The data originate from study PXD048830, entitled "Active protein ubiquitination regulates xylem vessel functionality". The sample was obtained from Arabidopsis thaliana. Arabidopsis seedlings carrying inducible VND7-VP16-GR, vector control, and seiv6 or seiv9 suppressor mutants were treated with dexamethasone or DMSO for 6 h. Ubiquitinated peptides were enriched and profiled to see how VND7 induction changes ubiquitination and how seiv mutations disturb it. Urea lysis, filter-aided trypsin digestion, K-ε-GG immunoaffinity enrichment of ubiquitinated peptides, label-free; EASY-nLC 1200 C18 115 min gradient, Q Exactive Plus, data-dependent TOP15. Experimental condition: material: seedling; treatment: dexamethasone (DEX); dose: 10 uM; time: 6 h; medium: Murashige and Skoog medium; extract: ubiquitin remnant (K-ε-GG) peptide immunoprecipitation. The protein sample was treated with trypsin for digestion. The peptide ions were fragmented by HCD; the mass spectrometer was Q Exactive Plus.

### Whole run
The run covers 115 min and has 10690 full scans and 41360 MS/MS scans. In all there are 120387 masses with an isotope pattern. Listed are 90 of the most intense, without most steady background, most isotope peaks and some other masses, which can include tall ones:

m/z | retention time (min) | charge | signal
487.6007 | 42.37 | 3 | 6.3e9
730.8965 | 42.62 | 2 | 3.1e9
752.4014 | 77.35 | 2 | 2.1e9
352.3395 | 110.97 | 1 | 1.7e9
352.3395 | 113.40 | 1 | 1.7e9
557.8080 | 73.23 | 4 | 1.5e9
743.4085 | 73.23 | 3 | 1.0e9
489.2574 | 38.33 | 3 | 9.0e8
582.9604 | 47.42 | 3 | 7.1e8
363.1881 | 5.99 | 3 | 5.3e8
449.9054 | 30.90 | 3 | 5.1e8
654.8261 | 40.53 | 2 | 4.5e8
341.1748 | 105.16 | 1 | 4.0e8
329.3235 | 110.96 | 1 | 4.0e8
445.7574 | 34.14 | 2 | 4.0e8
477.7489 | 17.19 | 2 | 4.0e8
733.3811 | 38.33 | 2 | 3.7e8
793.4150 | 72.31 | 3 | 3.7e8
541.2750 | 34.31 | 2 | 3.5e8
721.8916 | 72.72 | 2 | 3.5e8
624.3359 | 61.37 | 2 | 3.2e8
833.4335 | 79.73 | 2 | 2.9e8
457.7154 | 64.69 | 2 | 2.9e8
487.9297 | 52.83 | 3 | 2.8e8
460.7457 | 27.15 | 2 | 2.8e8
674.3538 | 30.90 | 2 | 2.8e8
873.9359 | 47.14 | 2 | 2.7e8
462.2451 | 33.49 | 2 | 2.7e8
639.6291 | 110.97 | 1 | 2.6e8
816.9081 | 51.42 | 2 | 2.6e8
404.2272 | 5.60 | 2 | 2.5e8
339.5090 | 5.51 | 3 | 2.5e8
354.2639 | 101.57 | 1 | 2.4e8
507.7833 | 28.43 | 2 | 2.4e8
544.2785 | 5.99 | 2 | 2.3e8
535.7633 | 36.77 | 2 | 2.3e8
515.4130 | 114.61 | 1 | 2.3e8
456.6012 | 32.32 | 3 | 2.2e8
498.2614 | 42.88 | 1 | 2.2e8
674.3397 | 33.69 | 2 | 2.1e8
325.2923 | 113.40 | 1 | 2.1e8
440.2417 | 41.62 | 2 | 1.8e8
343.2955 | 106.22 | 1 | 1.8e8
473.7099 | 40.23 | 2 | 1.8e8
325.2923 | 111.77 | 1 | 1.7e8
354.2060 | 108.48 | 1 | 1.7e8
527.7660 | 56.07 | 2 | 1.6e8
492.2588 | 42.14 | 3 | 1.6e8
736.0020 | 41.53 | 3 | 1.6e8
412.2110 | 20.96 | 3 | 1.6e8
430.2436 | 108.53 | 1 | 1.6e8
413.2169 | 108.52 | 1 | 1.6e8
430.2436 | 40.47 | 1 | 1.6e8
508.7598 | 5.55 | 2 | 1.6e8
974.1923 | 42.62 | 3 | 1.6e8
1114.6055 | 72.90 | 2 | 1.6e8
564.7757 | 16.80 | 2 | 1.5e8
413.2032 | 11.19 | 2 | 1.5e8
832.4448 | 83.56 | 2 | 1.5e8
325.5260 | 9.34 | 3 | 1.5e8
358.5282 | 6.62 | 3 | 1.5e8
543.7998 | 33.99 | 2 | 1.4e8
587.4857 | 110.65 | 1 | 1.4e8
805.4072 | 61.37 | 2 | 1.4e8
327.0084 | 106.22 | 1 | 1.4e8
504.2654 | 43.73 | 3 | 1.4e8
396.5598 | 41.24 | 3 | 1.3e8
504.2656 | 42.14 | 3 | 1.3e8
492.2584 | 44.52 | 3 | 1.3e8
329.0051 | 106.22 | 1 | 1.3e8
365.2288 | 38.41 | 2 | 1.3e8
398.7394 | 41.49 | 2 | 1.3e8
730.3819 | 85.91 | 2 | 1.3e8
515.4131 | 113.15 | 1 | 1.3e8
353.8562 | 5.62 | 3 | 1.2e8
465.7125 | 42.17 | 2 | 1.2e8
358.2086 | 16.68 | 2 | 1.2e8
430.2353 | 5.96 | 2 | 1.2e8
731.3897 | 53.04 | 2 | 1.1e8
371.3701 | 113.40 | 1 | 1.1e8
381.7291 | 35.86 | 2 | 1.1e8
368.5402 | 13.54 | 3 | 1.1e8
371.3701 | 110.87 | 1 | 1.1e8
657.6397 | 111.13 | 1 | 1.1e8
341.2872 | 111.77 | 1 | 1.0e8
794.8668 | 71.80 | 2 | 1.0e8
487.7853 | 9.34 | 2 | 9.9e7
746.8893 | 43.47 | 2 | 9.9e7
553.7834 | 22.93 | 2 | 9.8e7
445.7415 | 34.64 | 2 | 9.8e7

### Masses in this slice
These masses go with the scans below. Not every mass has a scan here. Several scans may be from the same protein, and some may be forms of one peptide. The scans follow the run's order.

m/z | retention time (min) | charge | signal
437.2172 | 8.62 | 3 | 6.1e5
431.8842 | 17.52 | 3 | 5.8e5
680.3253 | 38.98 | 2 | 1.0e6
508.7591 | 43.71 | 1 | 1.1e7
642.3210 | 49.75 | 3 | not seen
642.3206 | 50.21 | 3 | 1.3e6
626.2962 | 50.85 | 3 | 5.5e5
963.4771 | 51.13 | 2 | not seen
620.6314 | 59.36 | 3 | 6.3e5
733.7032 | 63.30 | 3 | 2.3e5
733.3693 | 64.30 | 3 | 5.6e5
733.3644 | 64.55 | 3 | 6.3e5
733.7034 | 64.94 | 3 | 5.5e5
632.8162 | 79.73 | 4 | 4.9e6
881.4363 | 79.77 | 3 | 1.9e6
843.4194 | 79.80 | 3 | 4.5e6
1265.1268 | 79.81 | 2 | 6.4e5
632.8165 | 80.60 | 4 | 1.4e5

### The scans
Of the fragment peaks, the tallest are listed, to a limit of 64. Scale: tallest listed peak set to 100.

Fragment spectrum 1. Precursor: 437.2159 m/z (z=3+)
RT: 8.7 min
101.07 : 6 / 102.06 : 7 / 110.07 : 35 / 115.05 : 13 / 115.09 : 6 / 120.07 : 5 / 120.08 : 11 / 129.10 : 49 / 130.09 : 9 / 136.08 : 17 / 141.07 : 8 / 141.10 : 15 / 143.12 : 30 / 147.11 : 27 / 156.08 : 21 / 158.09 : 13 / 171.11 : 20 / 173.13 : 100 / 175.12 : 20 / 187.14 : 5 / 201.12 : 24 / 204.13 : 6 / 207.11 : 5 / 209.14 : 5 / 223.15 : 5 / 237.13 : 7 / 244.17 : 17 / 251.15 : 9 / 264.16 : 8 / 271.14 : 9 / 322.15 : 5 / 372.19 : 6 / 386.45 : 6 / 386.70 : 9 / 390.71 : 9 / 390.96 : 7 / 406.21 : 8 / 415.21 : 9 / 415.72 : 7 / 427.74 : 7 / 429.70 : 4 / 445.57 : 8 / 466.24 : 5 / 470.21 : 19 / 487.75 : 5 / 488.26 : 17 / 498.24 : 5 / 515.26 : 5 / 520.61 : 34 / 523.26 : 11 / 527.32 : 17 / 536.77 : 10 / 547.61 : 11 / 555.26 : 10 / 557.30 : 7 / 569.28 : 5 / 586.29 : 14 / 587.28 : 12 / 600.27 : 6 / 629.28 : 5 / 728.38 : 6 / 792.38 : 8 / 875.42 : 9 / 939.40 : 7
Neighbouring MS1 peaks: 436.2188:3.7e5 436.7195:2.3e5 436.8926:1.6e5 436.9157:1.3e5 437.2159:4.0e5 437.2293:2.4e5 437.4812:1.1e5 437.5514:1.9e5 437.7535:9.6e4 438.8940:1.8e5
What it could be:
#1 SLAVM(+15.99)NK(+114.04)NM(+15.99)R (confidence 0.95)
Protein: Syntaxin-51 (SYP51, Q9SA23)
Peak identities: 158.09: y1-17, 173.13: a2, 175.12: y1, 201.12: b2, 244.17: a3, 322.15: y2, 470.21: y6(2+), 523.26: y8-64(2+), 555.26: y8(2+), 728.38: y5-64, 792.38: y5, 875.42: y6-64, 939.40: y6

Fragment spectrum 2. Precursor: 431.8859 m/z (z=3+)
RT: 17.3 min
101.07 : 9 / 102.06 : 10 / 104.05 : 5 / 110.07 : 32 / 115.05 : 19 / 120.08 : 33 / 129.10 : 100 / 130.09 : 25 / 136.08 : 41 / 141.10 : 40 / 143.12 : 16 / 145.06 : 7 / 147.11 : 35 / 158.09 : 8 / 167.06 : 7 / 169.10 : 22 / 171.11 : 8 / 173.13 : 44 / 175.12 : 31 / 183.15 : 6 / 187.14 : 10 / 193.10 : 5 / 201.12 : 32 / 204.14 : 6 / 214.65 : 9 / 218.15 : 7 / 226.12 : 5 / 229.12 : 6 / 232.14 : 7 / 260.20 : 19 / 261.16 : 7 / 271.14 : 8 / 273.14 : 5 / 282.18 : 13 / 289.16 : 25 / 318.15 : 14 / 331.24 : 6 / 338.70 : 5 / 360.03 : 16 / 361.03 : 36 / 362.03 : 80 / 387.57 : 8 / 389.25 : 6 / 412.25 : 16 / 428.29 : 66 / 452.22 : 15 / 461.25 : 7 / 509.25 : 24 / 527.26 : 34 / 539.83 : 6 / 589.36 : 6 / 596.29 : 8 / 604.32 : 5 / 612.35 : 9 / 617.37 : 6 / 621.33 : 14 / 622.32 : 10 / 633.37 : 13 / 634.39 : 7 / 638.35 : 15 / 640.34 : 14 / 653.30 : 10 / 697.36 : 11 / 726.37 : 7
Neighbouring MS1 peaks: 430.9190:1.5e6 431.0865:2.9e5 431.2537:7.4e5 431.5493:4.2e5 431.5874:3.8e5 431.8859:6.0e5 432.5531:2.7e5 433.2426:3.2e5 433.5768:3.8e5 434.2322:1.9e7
What it could be:
#1 RPESGLGSGYGGR selected as M+1 (confidence 0.90)
Protein: Uncharacterized protein At5g39570 (At5g39570, Q9FKA5)
Peak identities: 102.06: immonium E, 136.08: immonium Y, 158.09: y1-17, 175.12: y1, 232.14: y2, 289.16: y3, 318.15: y7-18(2+), 452.22: y4, 509.25: y5, 527.26: b5, 596.29: y6, 622.32: b6-18, 640.34: b6, 653.30: y7, 697.36: b7

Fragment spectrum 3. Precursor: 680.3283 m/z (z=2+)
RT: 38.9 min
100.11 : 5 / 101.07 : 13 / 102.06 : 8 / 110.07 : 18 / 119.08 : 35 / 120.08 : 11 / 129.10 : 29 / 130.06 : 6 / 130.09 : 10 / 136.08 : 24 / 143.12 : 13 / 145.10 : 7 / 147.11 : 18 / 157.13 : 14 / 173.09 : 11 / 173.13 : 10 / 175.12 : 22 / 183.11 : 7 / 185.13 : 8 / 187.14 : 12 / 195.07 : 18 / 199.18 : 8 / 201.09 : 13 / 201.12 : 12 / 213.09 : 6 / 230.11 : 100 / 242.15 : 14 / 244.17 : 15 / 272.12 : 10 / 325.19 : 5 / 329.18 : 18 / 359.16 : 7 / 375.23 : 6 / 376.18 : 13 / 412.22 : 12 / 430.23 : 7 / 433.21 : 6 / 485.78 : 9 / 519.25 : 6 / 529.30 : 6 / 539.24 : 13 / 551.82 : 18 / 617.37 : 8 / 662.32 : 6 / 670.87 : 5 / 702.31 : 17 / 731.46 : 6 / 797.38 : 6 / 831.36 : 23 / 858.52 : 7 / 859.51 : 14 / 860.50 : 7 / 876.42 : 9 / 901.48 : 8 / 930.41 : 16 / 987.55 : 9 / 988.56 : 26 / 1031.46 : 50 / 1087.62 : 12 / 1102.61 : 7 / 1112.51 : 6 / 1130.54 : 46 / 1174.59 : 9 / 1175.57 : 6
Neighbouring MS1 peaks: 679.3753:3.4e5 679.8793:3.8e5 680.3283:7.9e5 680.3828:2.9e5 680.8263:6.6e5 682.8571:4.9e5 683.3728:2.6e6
What it could be:
#1 TQVTVEYYNDK (confidence 0.99)
Protein: S-adenosylmethionine synthase 1 (SAM1, P23686)
Peak identities: 101.07: immonium Q, 102.06: immonium E, 129.10: y1-18, 130.09: y1-17, 136.08: immonium Y, 147.11: y1, 173.13: int(VT-28), 183.11: int(VT-18), 201.12: int(VT), 213.09: b2-17, 230.11: b2, 329.18: b3, 359.16: y3-17, 376.18: y3, 412.22: b4-18, 430.23: b4, 529.30: b5, 539.24: y4, 702.31: y5, 831.36: y6, 930.41: y7, 1031.46: y8, 1112.51: y9-18, 1130.54: y9

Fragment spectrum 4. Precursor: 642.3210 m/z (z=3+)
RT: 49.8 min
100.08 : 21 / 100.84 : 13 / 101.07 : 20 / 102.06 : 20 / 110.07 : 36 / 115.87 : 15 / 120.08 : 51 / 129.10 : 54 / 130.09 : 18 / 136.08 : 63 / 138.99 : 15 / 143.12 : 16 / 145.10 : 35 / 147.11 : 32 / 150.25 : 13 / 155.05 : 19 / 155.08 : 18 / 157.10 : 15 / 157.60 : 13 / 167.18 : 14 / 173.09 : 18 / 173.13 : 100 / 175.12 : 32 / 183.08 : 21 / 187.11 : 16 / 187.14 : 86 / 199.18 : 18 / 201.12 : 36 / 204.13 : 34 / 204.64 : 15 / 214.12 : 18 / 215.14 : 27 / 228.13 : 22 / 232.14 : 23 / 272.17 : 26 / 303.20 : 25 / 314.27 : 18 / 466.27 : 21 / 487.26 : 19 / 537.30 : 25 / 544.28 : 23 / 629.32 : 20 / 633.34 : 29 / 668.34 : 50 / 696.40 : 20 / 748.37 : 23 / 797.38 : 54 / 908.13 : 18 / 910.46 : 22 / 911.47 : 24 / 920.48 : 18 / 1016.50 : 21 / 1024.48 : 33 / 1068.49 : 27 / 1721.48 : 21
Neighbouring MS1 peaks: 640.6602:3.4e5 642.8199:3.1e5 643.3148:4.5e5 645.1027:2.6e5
What it could be:
#1 ATAK(+114.04)DSNVNLEMAYVGK (confidence 0.99)
Protein: Protein SIEVE ELEMENT OCCLUSION B (SEOB, Q9SS87)
Peak identities: 102.06: immonium E, 129.10: y1-18, 130.09: y1-17, 136.08: immonium Y, 145.10: a2, 147.11: y1, 155.08: b2-18, 173.09: b2, 187.11: y2-17, 204.13: y2, 303.20: y3, 466.27: y4, 537.30: y5, 668.34: y6, 797.38: y7, 910.46: y8, 911.47: y8 M+1

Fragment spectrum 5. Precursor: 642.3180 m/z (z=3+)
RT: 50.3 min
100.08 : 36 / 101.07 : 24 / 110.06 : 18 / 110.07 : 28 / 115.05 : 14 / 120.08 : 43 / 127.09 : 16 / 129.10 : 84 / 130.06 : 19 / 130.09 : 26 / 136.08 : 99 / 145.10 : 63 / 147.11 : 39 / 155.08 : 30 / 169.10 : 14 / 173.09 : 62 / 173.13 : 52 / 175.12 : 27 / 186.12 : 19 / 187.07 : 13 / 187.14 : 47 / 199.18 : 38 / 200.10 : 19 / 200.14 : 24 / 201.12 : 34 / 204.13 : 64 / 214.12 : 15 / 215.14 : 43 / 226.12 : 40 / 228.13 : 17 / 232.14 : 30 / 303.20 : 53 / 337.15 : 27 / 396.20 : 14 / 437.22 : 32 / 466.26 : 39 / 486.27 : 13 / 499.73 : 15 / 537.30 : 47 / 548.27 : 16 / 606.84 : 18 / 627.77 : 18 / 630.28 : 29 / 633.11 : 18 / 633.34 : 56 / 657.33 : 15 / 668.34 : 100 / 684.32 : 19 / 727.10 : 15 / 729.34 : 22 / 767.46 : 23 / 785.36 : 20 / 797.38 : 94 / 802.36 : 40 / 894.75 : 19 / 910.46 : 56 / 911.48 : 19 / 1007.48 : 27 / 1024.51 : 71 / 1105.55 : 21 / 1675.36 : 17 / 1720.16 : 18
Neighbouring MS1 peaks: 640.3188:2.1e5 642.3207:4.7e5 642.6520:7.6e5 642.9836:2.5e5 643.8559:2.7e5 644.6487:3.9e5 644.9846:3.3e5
Same precursor as scan 4. Shared peaks include scan 4's y1, y2, y3, y4, y5, y6, y7 and y8.
What it could be:
#1 ATAK(+114.04)DSNVNLEMAYVGK (confidence 0.99)
Protein: Protein SIEVE ELEMENT OCCLUSION B (SEOB, Q9SS87)
Peak identities: 129.10: y1-18, 130.09: y1-17, 136.08: immonium Y, 145.10: a2, 147.11: y1, 155.08: b2-18, 173.09: b2, 186.12: y2-18, 200.14: int(NL-28), 204.13: y2, 214.12: int(NV), 226.12: b3-18, 228.13: int(NL), 303.20: y3, 466.26: y4, 499.73: b9-17(2+), 537.30: y5, 668.34: y6, 797.38: y7, 802.36: b7, 910.46: y8, 1007.48: y9-17, 1024.51: y9, 1105.55: y10-18

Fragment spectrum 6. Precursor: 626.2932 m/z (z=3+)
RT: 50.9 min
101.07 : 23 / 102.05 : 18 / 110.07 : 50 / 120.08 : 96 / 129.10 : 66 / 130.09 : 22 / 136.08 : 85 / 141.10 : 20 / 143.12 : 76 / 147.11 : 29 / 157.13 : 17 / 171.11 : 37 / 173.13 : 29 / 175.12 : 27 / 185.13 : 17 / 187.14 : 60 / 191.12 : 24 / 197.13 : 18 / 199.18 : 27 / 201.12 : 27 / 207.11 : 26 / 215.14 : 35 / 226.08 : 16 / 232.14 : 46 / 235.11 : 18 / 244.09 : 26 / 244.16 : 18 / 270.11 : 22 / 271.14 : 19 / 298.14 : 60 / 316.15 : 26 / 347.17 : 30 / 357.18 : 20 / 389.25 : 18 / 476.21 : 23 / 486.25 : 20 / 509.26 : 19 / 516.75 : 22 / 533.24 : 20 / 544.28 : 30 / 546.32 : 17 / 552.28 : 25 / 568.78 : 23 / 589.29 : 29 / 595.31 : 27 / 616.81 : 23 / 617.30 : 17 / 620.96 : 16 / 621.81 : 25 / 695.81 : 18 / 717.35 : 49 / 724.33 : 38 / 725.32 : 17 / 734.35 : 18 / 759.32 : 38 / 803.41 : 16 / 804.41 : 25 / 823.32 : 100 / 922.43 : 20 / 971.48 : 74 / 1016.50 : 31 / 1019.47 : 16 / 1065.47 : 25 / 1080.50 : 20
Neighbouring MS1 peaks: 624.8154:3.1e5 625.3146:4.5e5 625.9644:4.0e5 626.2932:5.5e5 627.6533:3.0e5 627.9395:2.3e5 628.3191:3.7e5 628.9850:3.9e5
What it could be:
#1 DSLLGPDIK(+114.04)PDDSM(+15.99)SR selected as M+1 (confidence 0.65)
#2 something unlisted (confidence 0.35)
Protein: Syntaxin-51 (SYP51, Q9SA23), if the peptide is right
Peak identities: 175.12: y1, 298.14: b3-18, 316.15: b3, 533.24: y8(2+), 695.81: y11(2+), 724.33: y12(2+), 734.35: b13(2+), 823.32: y7, 1065.47: y8

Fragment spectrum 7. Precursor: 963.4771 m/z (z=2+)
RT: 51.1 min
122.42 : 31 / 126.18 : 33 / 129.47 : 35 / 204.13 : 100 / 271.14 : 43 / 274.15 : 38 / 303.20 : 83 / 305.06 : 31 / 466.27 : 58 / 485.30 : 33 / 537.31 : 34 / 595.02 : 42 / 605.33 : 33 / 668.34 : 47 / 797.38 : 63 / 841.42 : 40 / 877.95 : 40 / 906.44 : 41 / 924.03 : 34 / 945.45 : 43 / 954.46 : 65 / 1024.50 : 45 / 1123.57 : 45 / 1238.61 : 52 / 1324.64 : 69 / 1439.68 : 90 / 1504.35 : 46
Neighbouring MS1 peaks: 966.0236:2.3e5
What it could be:
#1 ATAK(+114.04)DSNVNLEMAYVGK selected as M+1 (confidence 0.99)
Protein: Protein SIEVE ELEMENT OCCLUSION B (SEOB, Q9SS87)
Peak identities: 204.13: y2, 303.20: y3, 466.27: y4, 537.31: y5, 668.34: y6, 797.38: y7, 841.42: y14(2+), 954.46: parent-17(2+), 1024.50: y9, 1123.57: y10, 1324.64: y12, 1439.68: y13

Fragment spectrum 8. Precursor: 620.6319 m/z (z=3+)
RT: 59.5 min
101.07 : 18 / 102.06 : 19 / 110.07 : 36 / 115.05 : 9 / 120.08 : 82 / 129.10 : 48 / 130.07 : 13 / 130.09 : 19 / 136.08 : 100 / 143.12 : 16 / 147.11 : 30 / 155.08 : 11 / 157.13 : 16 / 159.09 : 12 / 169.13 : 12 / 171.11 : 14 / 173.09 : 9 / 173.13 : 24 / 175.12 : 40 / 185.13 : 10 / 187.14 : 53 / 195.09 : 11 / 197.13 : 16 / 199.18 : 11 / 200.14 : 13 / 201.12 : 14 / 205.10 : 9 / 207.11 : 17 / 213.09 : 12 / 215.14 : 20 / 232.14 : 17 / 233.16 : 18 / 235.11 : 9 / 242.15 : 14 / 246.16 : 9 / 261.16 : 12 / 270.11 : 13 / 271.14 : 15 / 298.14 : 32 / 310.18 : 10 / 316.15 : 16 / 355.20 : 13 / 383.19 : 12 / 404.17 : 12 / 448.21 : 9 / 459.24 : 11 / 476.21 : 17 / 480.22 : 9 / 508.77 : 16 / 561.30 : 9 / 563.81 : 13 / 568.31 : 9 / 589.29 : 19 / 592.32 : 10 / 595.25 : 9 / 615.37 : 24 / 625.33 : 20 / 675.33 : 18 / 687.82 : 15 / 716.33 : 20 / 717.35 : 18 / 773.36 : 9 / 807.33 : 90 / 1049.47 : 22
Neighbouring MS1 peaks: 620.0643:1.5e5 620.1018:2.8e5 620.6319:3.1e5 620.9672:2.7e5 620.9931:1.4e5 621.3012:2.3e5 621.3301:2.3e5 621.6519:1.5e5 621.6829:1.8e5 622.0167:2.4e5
What it could be:
#1 DSLLGPDIK(+114.04)PDDSMSR (confidence 0.99)
Protein: Syntaxin-51 (SYP51, Q9SA23)
Peak identities: 175.12: y1, 270.11: int(GPD), 298.14: b3-18, 316.15: b3, 383.19: int(LGPD), 404.17: y7(2+), 480.22: y4, 568.31: int(PDIK(+114.04)), 595.25: y5, 687.82: y11(2+), 716.33: y12(2+), 807.33: y7, 1049.47: y8

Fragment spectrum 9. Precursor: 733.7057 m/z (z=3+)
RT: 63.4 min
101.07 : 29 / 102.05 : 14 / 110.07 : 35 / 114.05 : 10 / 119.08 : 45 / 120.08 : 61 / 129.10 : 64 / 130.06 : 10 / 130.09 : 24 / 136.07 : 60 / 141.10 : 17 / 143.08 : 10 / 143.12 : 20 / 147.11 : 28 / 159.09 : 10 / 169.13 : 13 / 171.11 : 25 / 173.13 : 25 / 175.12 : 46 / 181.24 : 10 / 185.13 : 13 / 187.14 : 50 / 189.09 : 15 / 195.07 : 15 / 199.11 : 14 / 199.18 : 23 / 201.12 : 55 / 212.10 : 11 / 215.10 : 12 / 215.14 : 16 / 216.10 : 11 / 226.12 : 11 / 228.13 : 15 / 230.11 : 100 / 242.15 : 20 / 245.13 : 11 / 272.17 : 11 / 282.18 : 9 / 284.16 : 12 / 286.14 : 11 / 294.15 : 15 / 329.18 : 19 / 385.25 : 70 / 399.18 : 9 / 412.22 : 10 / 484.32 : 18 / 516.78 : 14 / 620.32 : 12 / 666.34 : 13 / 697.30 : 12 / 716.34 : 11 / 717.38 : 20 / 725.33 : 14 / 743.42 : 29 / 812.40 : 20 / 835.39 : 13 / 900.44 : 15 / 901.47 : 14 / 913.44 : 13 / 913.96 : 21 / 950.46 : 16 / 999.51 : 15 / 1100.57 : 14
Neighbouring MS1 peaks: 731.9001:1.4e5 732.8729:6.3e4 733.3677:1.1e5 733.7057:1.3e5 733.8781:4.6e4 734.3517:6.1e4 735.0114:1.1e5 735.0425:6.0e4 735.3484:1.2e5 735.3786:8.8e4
What it could be:
#1 TQVTVEYYNDK(+114.04)GAMVPIR selected as M+1 (confidence 0.90)
Protein: S-adenosylmethionine synthase 1 (SAM1, P23686)
Peak identities: 101.07: immonium Q, 102.05: immonium E, 136.07: immonium Y, 175.12: y1, 212.10: b2-18, 230.11: b2, 329.18: b3, 385.25: y3, 412.22: b4-18, 484.32: y4, 743.42: y7, 835.39: y13(2+), 1100.57: y9

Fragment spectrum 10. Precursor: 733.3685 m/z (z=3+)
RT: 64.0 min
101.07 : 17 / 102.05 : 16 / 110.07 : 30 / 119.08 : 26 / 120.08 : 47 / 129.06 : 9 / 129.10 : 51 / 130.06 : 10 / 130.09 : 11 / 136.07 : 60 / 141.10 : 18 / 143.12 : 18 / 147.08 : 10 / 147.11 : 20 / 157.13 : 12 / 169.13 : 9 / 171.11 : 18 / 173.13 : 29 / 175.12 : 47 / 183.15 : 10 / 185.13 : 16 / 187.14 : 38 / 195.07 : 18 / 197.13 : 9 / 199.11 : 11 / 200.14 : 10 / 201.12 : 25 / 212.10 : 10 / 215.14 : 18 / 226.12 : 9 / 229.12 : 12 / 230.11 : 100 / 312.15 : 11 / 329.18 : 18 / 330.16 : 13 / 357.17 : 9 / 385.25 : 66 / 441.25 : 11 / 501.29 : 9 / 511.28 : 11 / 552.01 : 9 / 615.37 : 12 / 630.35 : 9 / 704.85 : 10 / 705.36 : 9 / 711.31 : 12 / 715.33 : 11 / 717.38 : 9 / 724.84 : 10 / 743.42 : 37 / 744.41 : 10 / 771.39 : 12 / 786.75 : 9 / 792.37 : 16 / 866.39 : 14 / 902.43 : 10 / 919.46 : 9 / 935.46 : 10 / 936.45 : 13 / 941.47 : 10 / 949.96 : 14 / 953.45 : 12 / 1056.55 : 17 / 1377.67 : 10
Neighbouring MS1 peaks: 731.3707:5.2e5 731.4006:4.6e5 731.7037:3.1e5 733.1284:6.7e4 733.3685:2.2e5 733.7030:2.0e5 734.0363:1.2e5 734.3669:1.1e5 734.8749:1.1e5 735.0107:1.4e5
Compared with scan 3, the neutral mass is about 838.44 Da heavier. The peaks in common include that scan's b2 and b3. Shifted by that mass: scan 3's y4 to 1377.67 (y11 here).
What it could be:
#1 TQVTVEYYNDK(+114.04)GAMVPIR (confidence 0.80)
#2 something unlisted (confidence 0.20)
Protein: S-adenosylmethionine synthase 1 (SAM1, P23686), if the peptide is right
Peak identities: 101.07: immonium Q, 102.05: immonium E, 136.07: immonium Y, 175.12: y1, 212.10: b2-18, 230.11: b2, 312.15: b3-17, 329.18: b3, 330.16: int(TVE), 385.25: y3, 615.37: y5, 743.42: y7, 792.37: b13(2+), 935.46: y15(2+), 1377.67: y11

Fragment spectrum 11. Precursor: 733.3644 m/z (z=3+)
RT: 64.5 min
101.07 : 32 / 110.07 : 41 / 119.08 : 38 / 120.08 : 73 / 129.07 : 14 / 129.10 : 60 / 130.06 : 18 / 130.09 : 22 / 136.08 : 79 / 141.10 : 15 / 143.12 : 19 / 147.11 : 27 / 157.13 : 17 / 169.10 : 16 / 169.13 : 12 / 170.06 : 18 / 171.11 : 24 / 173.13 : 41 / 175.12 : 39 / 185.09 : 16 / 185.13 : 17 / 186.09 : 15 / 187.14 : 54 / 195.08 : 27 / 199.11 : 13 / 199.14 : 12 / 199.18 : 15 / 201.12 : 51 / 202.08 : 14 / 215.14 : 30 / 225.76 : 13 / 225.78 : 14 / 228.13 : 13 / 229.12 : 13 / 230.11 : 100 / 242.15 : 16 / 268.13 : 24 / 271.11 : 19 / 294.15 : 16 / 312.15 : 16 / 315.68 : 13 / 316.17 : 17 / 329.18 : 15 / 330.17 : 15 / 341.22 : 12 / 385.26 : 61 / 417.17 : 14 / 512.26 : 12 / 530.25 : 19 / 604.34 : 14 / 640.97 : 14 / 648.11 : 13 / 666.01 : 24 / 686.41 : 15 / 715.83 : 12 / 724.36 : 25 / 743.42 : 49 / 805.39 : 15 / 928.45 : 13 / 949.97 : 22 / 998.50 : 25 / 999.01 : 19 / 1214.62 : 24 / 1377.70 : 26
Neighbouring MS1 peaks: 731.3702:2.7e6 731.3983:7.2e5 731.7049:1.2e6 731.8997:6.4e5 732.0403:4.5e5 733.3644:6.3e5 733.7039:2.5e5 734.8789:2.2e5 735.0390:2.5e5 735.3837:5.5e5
Against scan 3, the neutral mass is about 838.43 Da heavier. The peaks in common include that scan's b2 and b3. Shifted by that mass: that scan's y3 to 1214.62 (y10 here), y4 to 1377.70 (y11 here).
What it could be:
#1 TQVTVEYYNDK(+114.04)GAMVPIR (confidence 0.70)
#2 something unlisted (confidence 0.30)
Protein: S-adenosylmethionine synthase 1 (SAM1, P23686), if the peptide is right
Peak identities: 101.07: immonium Q, 136.08: immonium Y, 175.12: y1, 230.11: b2, 312.15: b3-17, 329.18: b3, 385.26: y3, 686.41: y6, 743.42: y7, 1214.62: y10, 1377.70: y11

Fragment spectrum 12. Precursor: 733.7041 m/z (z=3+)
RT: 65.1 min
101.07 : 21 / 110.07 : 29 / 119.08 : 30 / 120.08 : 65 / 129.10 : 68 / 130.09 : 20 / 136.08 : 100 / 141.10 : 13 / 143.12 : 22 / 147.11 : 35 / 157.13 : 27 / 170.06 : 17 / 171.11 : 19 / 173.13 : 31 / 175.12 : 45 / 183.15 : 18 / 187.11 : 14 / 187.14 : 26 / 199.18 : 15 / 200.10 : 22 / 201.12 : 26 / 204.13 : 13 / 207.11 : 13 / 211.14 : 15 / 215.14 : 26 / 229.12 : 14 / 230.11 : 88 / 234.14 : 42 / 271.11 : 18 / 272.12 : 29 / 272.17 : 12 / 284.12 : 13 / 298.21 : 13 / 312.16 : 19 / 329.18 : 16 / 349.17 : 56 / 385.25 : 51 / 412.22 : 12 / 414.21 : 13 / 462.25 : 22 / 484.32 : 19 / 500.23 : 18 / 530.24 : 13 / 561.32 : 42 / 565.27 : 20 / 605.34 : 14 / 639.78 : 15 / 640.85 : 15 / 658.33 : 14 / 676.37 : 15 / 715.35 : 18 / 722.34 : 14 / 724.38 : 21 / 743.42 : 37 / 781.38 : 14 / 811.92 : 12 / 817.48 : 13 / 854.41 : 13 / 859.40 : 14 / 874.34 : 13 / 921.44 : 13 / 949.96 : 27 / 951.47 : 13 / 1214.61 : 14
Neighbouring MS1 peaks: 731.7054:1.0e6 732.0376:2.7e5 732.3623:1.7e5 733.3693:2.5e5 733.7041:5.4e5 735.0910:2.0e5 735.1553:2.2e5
What it could be:
#1 TQVTVEYYNDK(+114.04)GAMVPIR selected as M+1 (confidence 0.90)
Protein: S-adenosylmethionine synthase 1 (SAM1, P23686)
Peak identities: 101.07: immonium Q, 136.08: immonium Y, 175.12: y1, 230.11: b2, 312.16: b3-17, 329.18: b3, 385.25: y3, 412.22: b4-18, 484.32: y4, 658.33: b6, 743.42: y7, 1214.61: y10

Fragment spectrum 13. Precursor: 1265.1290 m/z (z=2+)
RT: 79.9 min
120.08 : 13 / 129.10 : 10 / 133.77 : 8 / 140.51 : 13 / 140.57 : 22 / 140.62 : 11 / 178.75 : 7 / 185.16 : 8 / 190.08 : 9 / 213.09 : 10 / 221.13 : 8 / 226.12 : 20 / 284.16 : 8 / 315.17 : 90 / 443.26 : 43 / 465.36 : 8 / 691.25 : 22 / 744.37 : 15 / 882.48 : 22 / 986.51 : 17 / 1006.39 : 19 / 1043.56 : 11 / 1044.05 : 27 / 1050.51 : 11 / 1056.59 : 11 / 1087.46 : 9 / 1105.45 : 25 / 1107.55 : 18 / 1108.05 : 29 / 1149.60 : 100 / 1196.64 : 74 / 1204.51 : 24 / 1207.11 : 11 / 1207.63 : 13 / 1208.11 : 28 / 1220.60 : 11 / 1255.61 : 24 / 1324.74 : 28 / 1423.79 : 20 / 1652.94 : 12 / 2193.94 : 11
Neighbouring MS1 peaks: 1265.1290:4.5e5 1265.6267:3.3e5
What it could be:
#1 DDPDFTWEVVKPLK(+114.04)WDKPQA selected as M+1 (confidence 0.98)
Protein: S-adenosylmethionine synthase 1 (SAM1, P23686) (or a close relative)
Peak identities: 120.08: immonium F, 213.09: int(DP), 226.12: int(PQ), 315.17: y3, 443.26: y4, 691.25: b6, 744.37: y6, 882.48: int(PLK(+114.04)WDK), 986.51: y7, 1006.39: b8, 1043.56: y16(2+), 1044.05: y16(2+) M+1, 1105.45: b9, 1107.55: b17(2+), 1108.05: b17(2+) M+1, 1149.60: y18(2+), 1196.64: y9, 1204.51: b10, 1207.11: y19(2+), 1255.61: parent-18(2+), 1324.74: y10, 1423.79: y11

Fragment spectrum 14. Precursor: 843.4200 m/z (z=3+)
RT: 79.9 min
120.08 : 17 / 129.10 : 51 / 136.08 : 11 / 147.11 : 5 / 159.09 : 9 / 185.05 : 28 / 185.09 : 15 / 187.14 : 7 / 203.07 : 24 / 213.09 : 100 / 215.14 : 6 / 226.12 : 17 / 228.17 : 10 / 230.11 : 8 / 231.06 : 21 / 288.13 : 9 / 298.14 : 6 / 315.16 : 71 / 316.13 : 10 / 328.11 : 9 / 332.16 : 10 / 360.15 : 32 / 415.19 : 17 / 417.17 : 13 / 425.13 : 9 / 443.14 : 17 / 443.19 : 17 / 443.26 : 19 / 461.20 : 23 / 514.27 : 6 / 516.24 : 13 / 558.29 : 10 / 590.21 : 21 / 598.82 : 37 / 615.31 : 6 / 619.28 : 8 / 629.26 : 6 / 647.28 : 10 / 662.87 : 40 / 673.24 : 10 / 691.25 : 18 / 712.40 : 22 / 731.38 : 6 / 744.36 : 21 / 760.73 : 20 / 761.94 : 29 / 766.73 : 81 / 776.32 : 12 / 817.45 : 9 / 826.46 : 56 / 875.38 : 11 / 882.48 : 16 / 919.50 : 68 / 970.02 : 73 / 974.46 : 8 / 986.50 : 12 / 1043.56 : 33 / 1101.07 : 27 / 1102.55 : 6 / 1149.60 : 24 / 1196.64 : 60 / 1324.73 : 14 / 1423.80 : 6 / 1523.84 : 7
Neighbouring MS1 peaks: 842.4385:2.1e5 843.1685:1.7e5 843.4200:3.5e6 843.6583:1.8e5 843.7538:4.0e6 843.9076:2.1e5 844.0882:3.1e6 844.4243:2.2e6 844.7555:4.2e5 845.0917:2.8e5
What it could be:
#1 DDPDFTWEVVKPLK(+114.04)WDKPQA (confidence 0.99)
Protein: S-adenosylmethionine synthase 1 (SAM1, P23686) (or a close relative)
Peak identities: 120.08: immonium F, 159.09: immonium W, 185.09: int(DP-28), 203.07: a2, 213.09: int(DP), 226.12: int(PQ), 228.17: int(VK), 231.06: b2, 288.13: int(TW), 298.14: y3-17, 315.16: y3, 316.13: int(WE), 328.11: b3, 360.15: int(PDF), 415.19: int(WEV), 417.17: int(TWE), 425.13: b4-18, 443.14: b4, 443.26: y4, 461.20: int(PDFT), 514.27: int(WEVV), 516.24: int(TWEV), 558.29: y5, 590.21: b5, 598.82: y9(2+), 647.28: int(PDFTW), 662.87: y10(2+), 673.24: b6-18, 691.25: b6, 712.40: y11(2+), 744.36: y6, 761.94: y12(2+), 766.73: y18(3+), 776.32: int(PDFTWE), 817.45: y13-18(2+), 826.46: y13(2+), 882.48: int(PLK(+114.04)WDK), 919.50: y14(2+), 970.02: y15(2+), 986.50: y7, 1043.56: y16(2+), 1101.07: y17(2+), 1149.60: y18(2+), 1196.64: y9, 1324.73: y10, 1423.80: y11

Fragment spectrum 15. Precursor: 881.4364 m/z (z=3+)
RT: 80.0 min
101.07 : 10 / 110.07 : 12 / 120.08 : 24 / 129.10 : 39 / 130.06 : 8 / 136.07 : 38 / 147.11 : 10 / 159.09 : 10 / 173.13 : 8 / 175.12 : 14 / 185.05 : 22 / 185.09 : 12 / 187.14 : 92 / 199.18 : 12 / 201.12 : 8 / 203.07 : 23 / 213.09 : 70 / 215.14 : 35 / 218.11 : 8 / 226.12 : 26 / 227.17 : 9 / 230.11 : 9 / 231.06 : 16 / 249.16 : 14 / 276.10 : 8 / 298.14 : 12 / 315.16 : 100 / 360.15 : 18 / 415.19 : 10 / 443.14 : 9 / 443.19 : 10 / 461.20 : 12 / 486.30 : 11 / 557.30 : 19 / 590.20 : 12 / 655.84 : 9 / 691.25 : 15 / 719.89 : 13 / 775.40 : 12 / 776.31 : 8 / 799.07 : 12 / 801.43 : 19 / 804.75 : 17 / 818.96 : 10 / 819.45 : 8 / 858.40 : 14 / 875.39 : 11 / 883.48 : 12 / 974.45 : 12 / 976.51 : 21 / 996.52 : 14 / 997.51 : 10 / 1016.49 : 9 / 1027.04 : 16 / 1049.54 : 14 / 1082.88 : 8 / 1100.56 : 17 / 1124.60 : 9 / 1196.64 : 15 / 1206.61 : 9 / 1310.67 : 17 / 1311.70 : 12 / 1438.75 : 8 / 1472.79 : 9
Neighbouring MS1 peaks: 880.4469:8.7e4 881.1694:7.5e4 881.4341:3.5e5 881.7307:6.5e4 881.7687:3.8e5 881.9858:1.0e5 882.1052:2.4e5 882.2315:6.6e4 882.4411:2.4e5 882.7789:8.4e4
What it could be: no confident match

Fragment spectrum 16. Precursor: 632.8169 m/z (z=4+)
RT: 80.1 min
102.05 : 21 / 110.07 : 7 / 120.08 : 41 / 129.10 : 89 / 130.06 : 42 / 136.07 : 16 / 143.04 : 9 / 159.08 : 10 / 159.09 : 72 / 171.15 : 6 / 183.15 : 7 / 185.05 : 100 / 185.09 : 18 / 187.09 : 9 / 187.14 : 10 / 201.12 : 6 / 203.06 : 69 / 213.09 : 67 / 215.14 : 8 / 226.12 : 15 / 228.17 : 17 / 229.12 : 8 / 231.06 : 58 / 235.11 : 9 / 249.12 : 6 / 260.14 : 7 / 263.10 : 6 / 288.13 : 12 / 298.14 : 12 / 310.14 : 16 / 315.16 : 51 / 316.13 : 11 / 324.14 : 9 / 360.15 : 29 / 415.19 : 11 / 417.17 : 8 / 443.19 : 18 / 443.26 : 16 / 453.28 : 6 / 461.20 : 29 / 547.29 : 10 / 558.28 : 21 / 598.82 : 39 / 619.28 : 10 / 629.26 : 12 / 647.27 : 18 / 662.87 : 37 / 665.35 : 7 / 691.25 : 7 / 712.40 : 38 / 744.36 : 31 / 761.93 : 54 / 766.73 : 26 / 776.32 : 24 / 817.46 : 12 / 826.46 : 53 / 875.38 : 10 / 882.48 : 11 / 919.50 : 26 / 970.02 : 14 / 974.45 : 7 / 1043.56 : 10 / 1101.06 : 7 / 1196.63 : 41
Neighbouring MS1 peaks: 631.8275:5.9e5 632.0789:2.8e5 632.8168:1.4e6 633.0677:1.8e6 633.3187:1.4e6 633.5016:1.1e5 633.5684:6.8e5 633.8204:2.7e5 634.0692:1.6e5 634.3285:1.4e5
The same neutral mass as scan 14, in a different charge state and at about the same time. The peaks in common include that scan's y11(2+), y12(2+), y13(2+), y14(2+), y15(2+), y16(2+), y17(2+) and y18(3+).
What it could be:
#1 DDPDFTWEVVKPLK(+114.04)WDKPQA (confidence 0.99)
Protein: S-adenosylmethionine synthase 1 (SAM1, P23686) (or a close relative)
Peak identities: 102.05: immonium E, 120.08: immonium F, 159.09: immonium W, 185.09: int(DP-28), 201.12: int(EV-28), 203.06: a2, 213.09: int(DP), 226.12: int(PQ), 228.17: int(VK), 229.12: int(EV), 231.06: b2, 235.11: int(DF-28), 249.12: int(FT), 260.14: int(TW-28), 263.10: int(DF), 288.13: int(TW), 298.14: y3-17, 315.16: y3, 316.13: int(WE), 360.15: int(PDF), 415.19: int(WEV), 417.17: int(TWE), 443.26: y4, 453.28: int(PLK(+114.04)), 461.20: int(PDFT), 558.28: y5, 598.82: y9(2+), 662.87: y10(2+), 691.25: b6, 712.40: y11(2+), 744.36: y6, 761.93: y12(2+), 766.73: y18(3+), 776.32: int(PDFTWE), 817.46: y13-18(2+), 826.46: y13(2+), 882.48: int(PLK(+114.04)WDK), 919.50: y14(2+), 970.02: y15(2+), 1043.56: y16(2+), 1101.06: y17(2+), 1196.63: y9

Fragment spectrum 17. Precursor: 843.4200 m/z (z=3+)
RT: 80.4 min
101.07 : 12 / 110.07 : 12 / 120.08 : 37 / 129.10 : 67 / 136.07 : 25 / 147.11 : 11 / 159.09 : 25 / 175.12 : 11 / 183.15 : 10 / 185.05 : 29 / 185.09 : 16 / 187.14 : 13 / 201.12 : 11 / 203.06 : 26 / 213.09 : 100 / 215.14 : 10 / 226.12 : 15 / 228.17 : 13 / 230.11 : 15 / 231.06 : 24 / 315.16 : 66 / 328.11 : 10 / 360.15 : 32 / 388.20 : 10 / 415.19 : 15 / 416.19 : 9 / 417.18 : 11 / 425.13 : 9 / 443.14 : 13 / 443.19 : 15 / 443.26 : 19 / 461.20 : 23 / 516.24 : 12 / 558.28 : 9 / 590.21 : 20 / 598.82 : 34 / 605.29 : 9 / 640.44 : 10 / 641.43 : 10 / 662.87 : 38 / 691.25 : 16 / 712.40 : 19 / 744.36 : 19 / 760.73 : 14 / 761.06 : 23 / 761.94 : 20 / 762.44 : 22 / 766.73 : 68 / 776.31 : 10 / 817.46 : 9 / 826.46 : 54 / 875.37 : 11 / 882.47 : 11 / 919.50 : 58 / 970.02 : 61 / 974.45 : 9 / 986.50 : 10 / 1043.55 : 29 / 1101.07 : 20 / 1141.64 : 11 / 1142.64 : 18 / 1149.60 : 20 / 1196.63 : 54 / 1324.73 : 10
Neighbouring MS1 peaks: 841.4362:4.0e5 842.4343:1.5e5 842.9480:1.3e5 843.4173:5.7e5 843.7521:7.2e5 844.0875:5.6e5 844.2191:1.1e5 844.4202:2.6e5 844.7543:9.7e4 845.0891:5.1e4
Same precursor as scan 14. Recurring here: that scan's y12(2+), y13(2+), y14(2+), y15(2+), y16(2+), y17(2+), y18(2+) and y18(3+).
What it could be:
#1 DDPDFTWEVVKPLK(+114.04)WDKPQA (confidence 0.99)
Protein: S-adenosylmethionine synthase 1 (SAM1, P23686) (or a close relative)
Peak identities: 101.07: immonium Q, 120.08: immonium F, 159.09: immonium W, 185.09: int(DP-28), 203.06: a2, 213.09: int(DP), 226.12: int(PQ), 228.17: int(VK), 231.06: b2, 315.16: y3, 328.11: b3, 360.15: int(PDF), 415.19: int(WEV), 417.18: int(TWE), 425.13: b4-18, 443.14: b4, 443.26: y4, 461.20: int(PDFT), 516.24: int(TWEV), 558.28: y5, 590.21: b5, 598.82: y9(2+), 662.87: y10(2+), 691.25: b6, 712.40: y11(2+), 744.36: y6, 761.94: y12(2+), 762.44: y12(2+) M+1, 766.73: y18(3+), 776.31: int(PDFTWE), 826.46: y13(2+), 882.47: int(PLK(+114.04)WDK), 919.50: y14(2+), 970.02: y15(2+), 986.50: y7, 1043.55: y16(2+), 1101.07: y17(2+), 1149.60: y18(2+), 1196.63: y9, 1324.73: y10

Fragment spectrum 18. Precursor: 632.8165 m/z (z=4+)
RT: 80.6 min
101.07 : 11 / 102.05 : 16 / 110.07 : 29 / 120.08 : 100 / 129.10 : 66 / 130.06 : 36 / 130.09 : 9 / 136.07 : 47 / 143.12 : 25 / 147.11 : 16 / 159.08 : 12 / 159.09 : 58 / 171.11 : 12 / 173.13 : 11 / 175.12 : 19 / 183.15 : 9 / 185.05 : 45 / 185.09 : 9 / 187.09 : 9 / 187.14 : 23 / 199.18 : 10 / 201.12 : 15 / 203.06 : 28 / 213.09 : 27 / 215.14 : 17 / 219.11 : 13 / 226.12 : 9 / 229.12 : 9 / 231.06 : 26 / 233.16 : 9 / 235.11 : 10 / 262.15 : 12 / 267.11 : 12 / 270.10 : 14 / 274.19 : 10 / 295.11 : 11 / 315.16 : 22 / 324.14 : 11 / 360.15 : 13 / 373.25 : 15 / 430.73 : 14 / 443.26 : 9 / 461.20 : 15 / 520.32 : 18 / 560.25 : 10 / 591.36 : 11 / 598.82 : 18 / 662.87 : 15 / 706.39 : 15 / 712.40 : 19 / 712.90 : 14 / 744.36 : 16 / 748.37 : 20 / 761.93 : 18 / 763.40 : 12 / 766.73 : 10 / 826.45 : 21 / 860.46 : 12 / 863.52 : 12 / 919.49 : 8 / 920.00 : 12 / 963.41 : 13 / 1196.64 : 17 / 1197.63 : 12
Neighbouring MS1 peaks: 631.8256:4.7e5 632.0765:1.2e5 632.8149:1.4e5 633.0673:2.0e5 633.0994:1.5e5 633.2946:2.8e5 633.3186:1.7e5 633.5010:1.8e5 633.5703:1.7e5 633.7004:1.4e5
The same neutral mass as scan 14, in a different charge state. Shared peaks include that scan's y9, y9(2+), y10(2+), y11(2+), y12(2+), y13(2+), y14(2+) and y18(3+).
What it could be:
#1 DDPDFTWEVVKPLK(+114.04)WDKPQA (confidence 0.98)
Protein: S-adenosylmethionine synthase 1 (SAM1, P23686) (or a close relative)
Peak identities: 101.07: immonium Q, 102.05: immonium E, 120.08: immonium F, 159.09: immonium W, 203.06: a2, 231.06: b2, 315.16: y3, 360.15: int(PDF), 443.26: y4, 461.20: int(PDFT), 598.82: y9(2+), 662.87: y10(2+), 712.40: y11(2+), 744.36: y6, 761.93: y12(2+), 766.73: y18(3+), 826.45: y13(2+), 919.49: y14(2+), 1196.64: y9

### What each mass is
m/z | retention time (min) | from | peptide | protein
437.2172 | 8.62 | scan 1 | SLAVM(+15.99)NK(+114.04)NM(+15.99)R | SYP51
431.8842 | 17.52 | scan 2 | RPESGLGSGYGGR selected as M+1 | At5g39570
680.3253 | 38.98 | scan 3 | TQVTVEYYNDK | SAM1
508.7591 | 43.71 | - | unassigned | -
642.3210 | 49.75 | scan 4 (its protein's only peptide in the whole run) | ATAK(+114.04)DSNVNLEMAYVGK | SEOB (rests on one peptide)
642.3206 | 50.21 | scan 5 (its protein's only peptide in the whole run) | ATAK(+114.04)DSNVNLEMAYVGK | SEOB (rests on one peptide)
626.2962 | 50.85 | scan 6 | DSLLGPDIK(+114.04)PDDSM(+15.99)SR selected as M+1 (uncertain) | SYP51, if the peptide is right
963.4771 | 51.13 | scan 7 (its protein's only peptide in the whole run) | ATAK(+114.04)DSNVNLEMAYVGK selected as M+1 | SEOB (rests on one peptide)
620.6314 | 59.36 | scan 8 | DSLLGPDIK(+114.04)PDDSMSR | SYP51
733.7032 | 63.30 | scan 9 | TQVTVEYYNDK(+114.04)GAMVPIR selected as M+1 | SAM1
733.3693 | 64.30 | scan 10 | TQVTVEYYNDK(+114.04)GAMVPIR (uncertain) | SAM1, if the peptide is right
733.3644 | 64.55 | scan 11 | TQVTVEYYNDK(+114.04)GAMVPIR (uncertain) | SAM1, if the peptide is right
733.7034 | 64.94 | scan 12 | TQVTVEYYNDK(+114.04)GAMVPIR selected as M+1 | SAM1
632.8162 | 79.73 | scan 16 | DDPDFTWEVVKPLK(+114.04)WDKPQA | SAM1 (or a close relative)
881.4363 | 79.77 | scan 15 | unassigned | -
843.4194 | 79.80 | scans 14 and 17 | DDPDFTWEVVKPLK(+114.04)WDKPQA | SAM1 (or a close relative)
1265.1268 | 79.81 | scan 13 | DDPDFTWEVVKPLK(+114.04)WDKPQA selected as M+1 | SAM1 (or a close relative)
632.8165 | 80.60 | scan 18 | DDPDFTWEVVKPLK(+114.04)WDKPQA | SAM1 (or a close relative)

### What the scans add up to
- Scans 1 and 8: 2 peptides of Syntaxin-51 (SYP51, Q9SA23). These scans cover residues 107-122 and 194-203 of its 232 residues. Scan 6 may belong here too.
- Scans 3, 9, 12, 13, 14, 16, 17 and 18: 3 peptides of S-adenosylmethionine synthase 1 (SAM1, P23686). These scans cover residues 170-187 and 374-393 of its 393 residues. 1 of the peptides could also come from a close relative. Scans 10 and 11 may belong here too.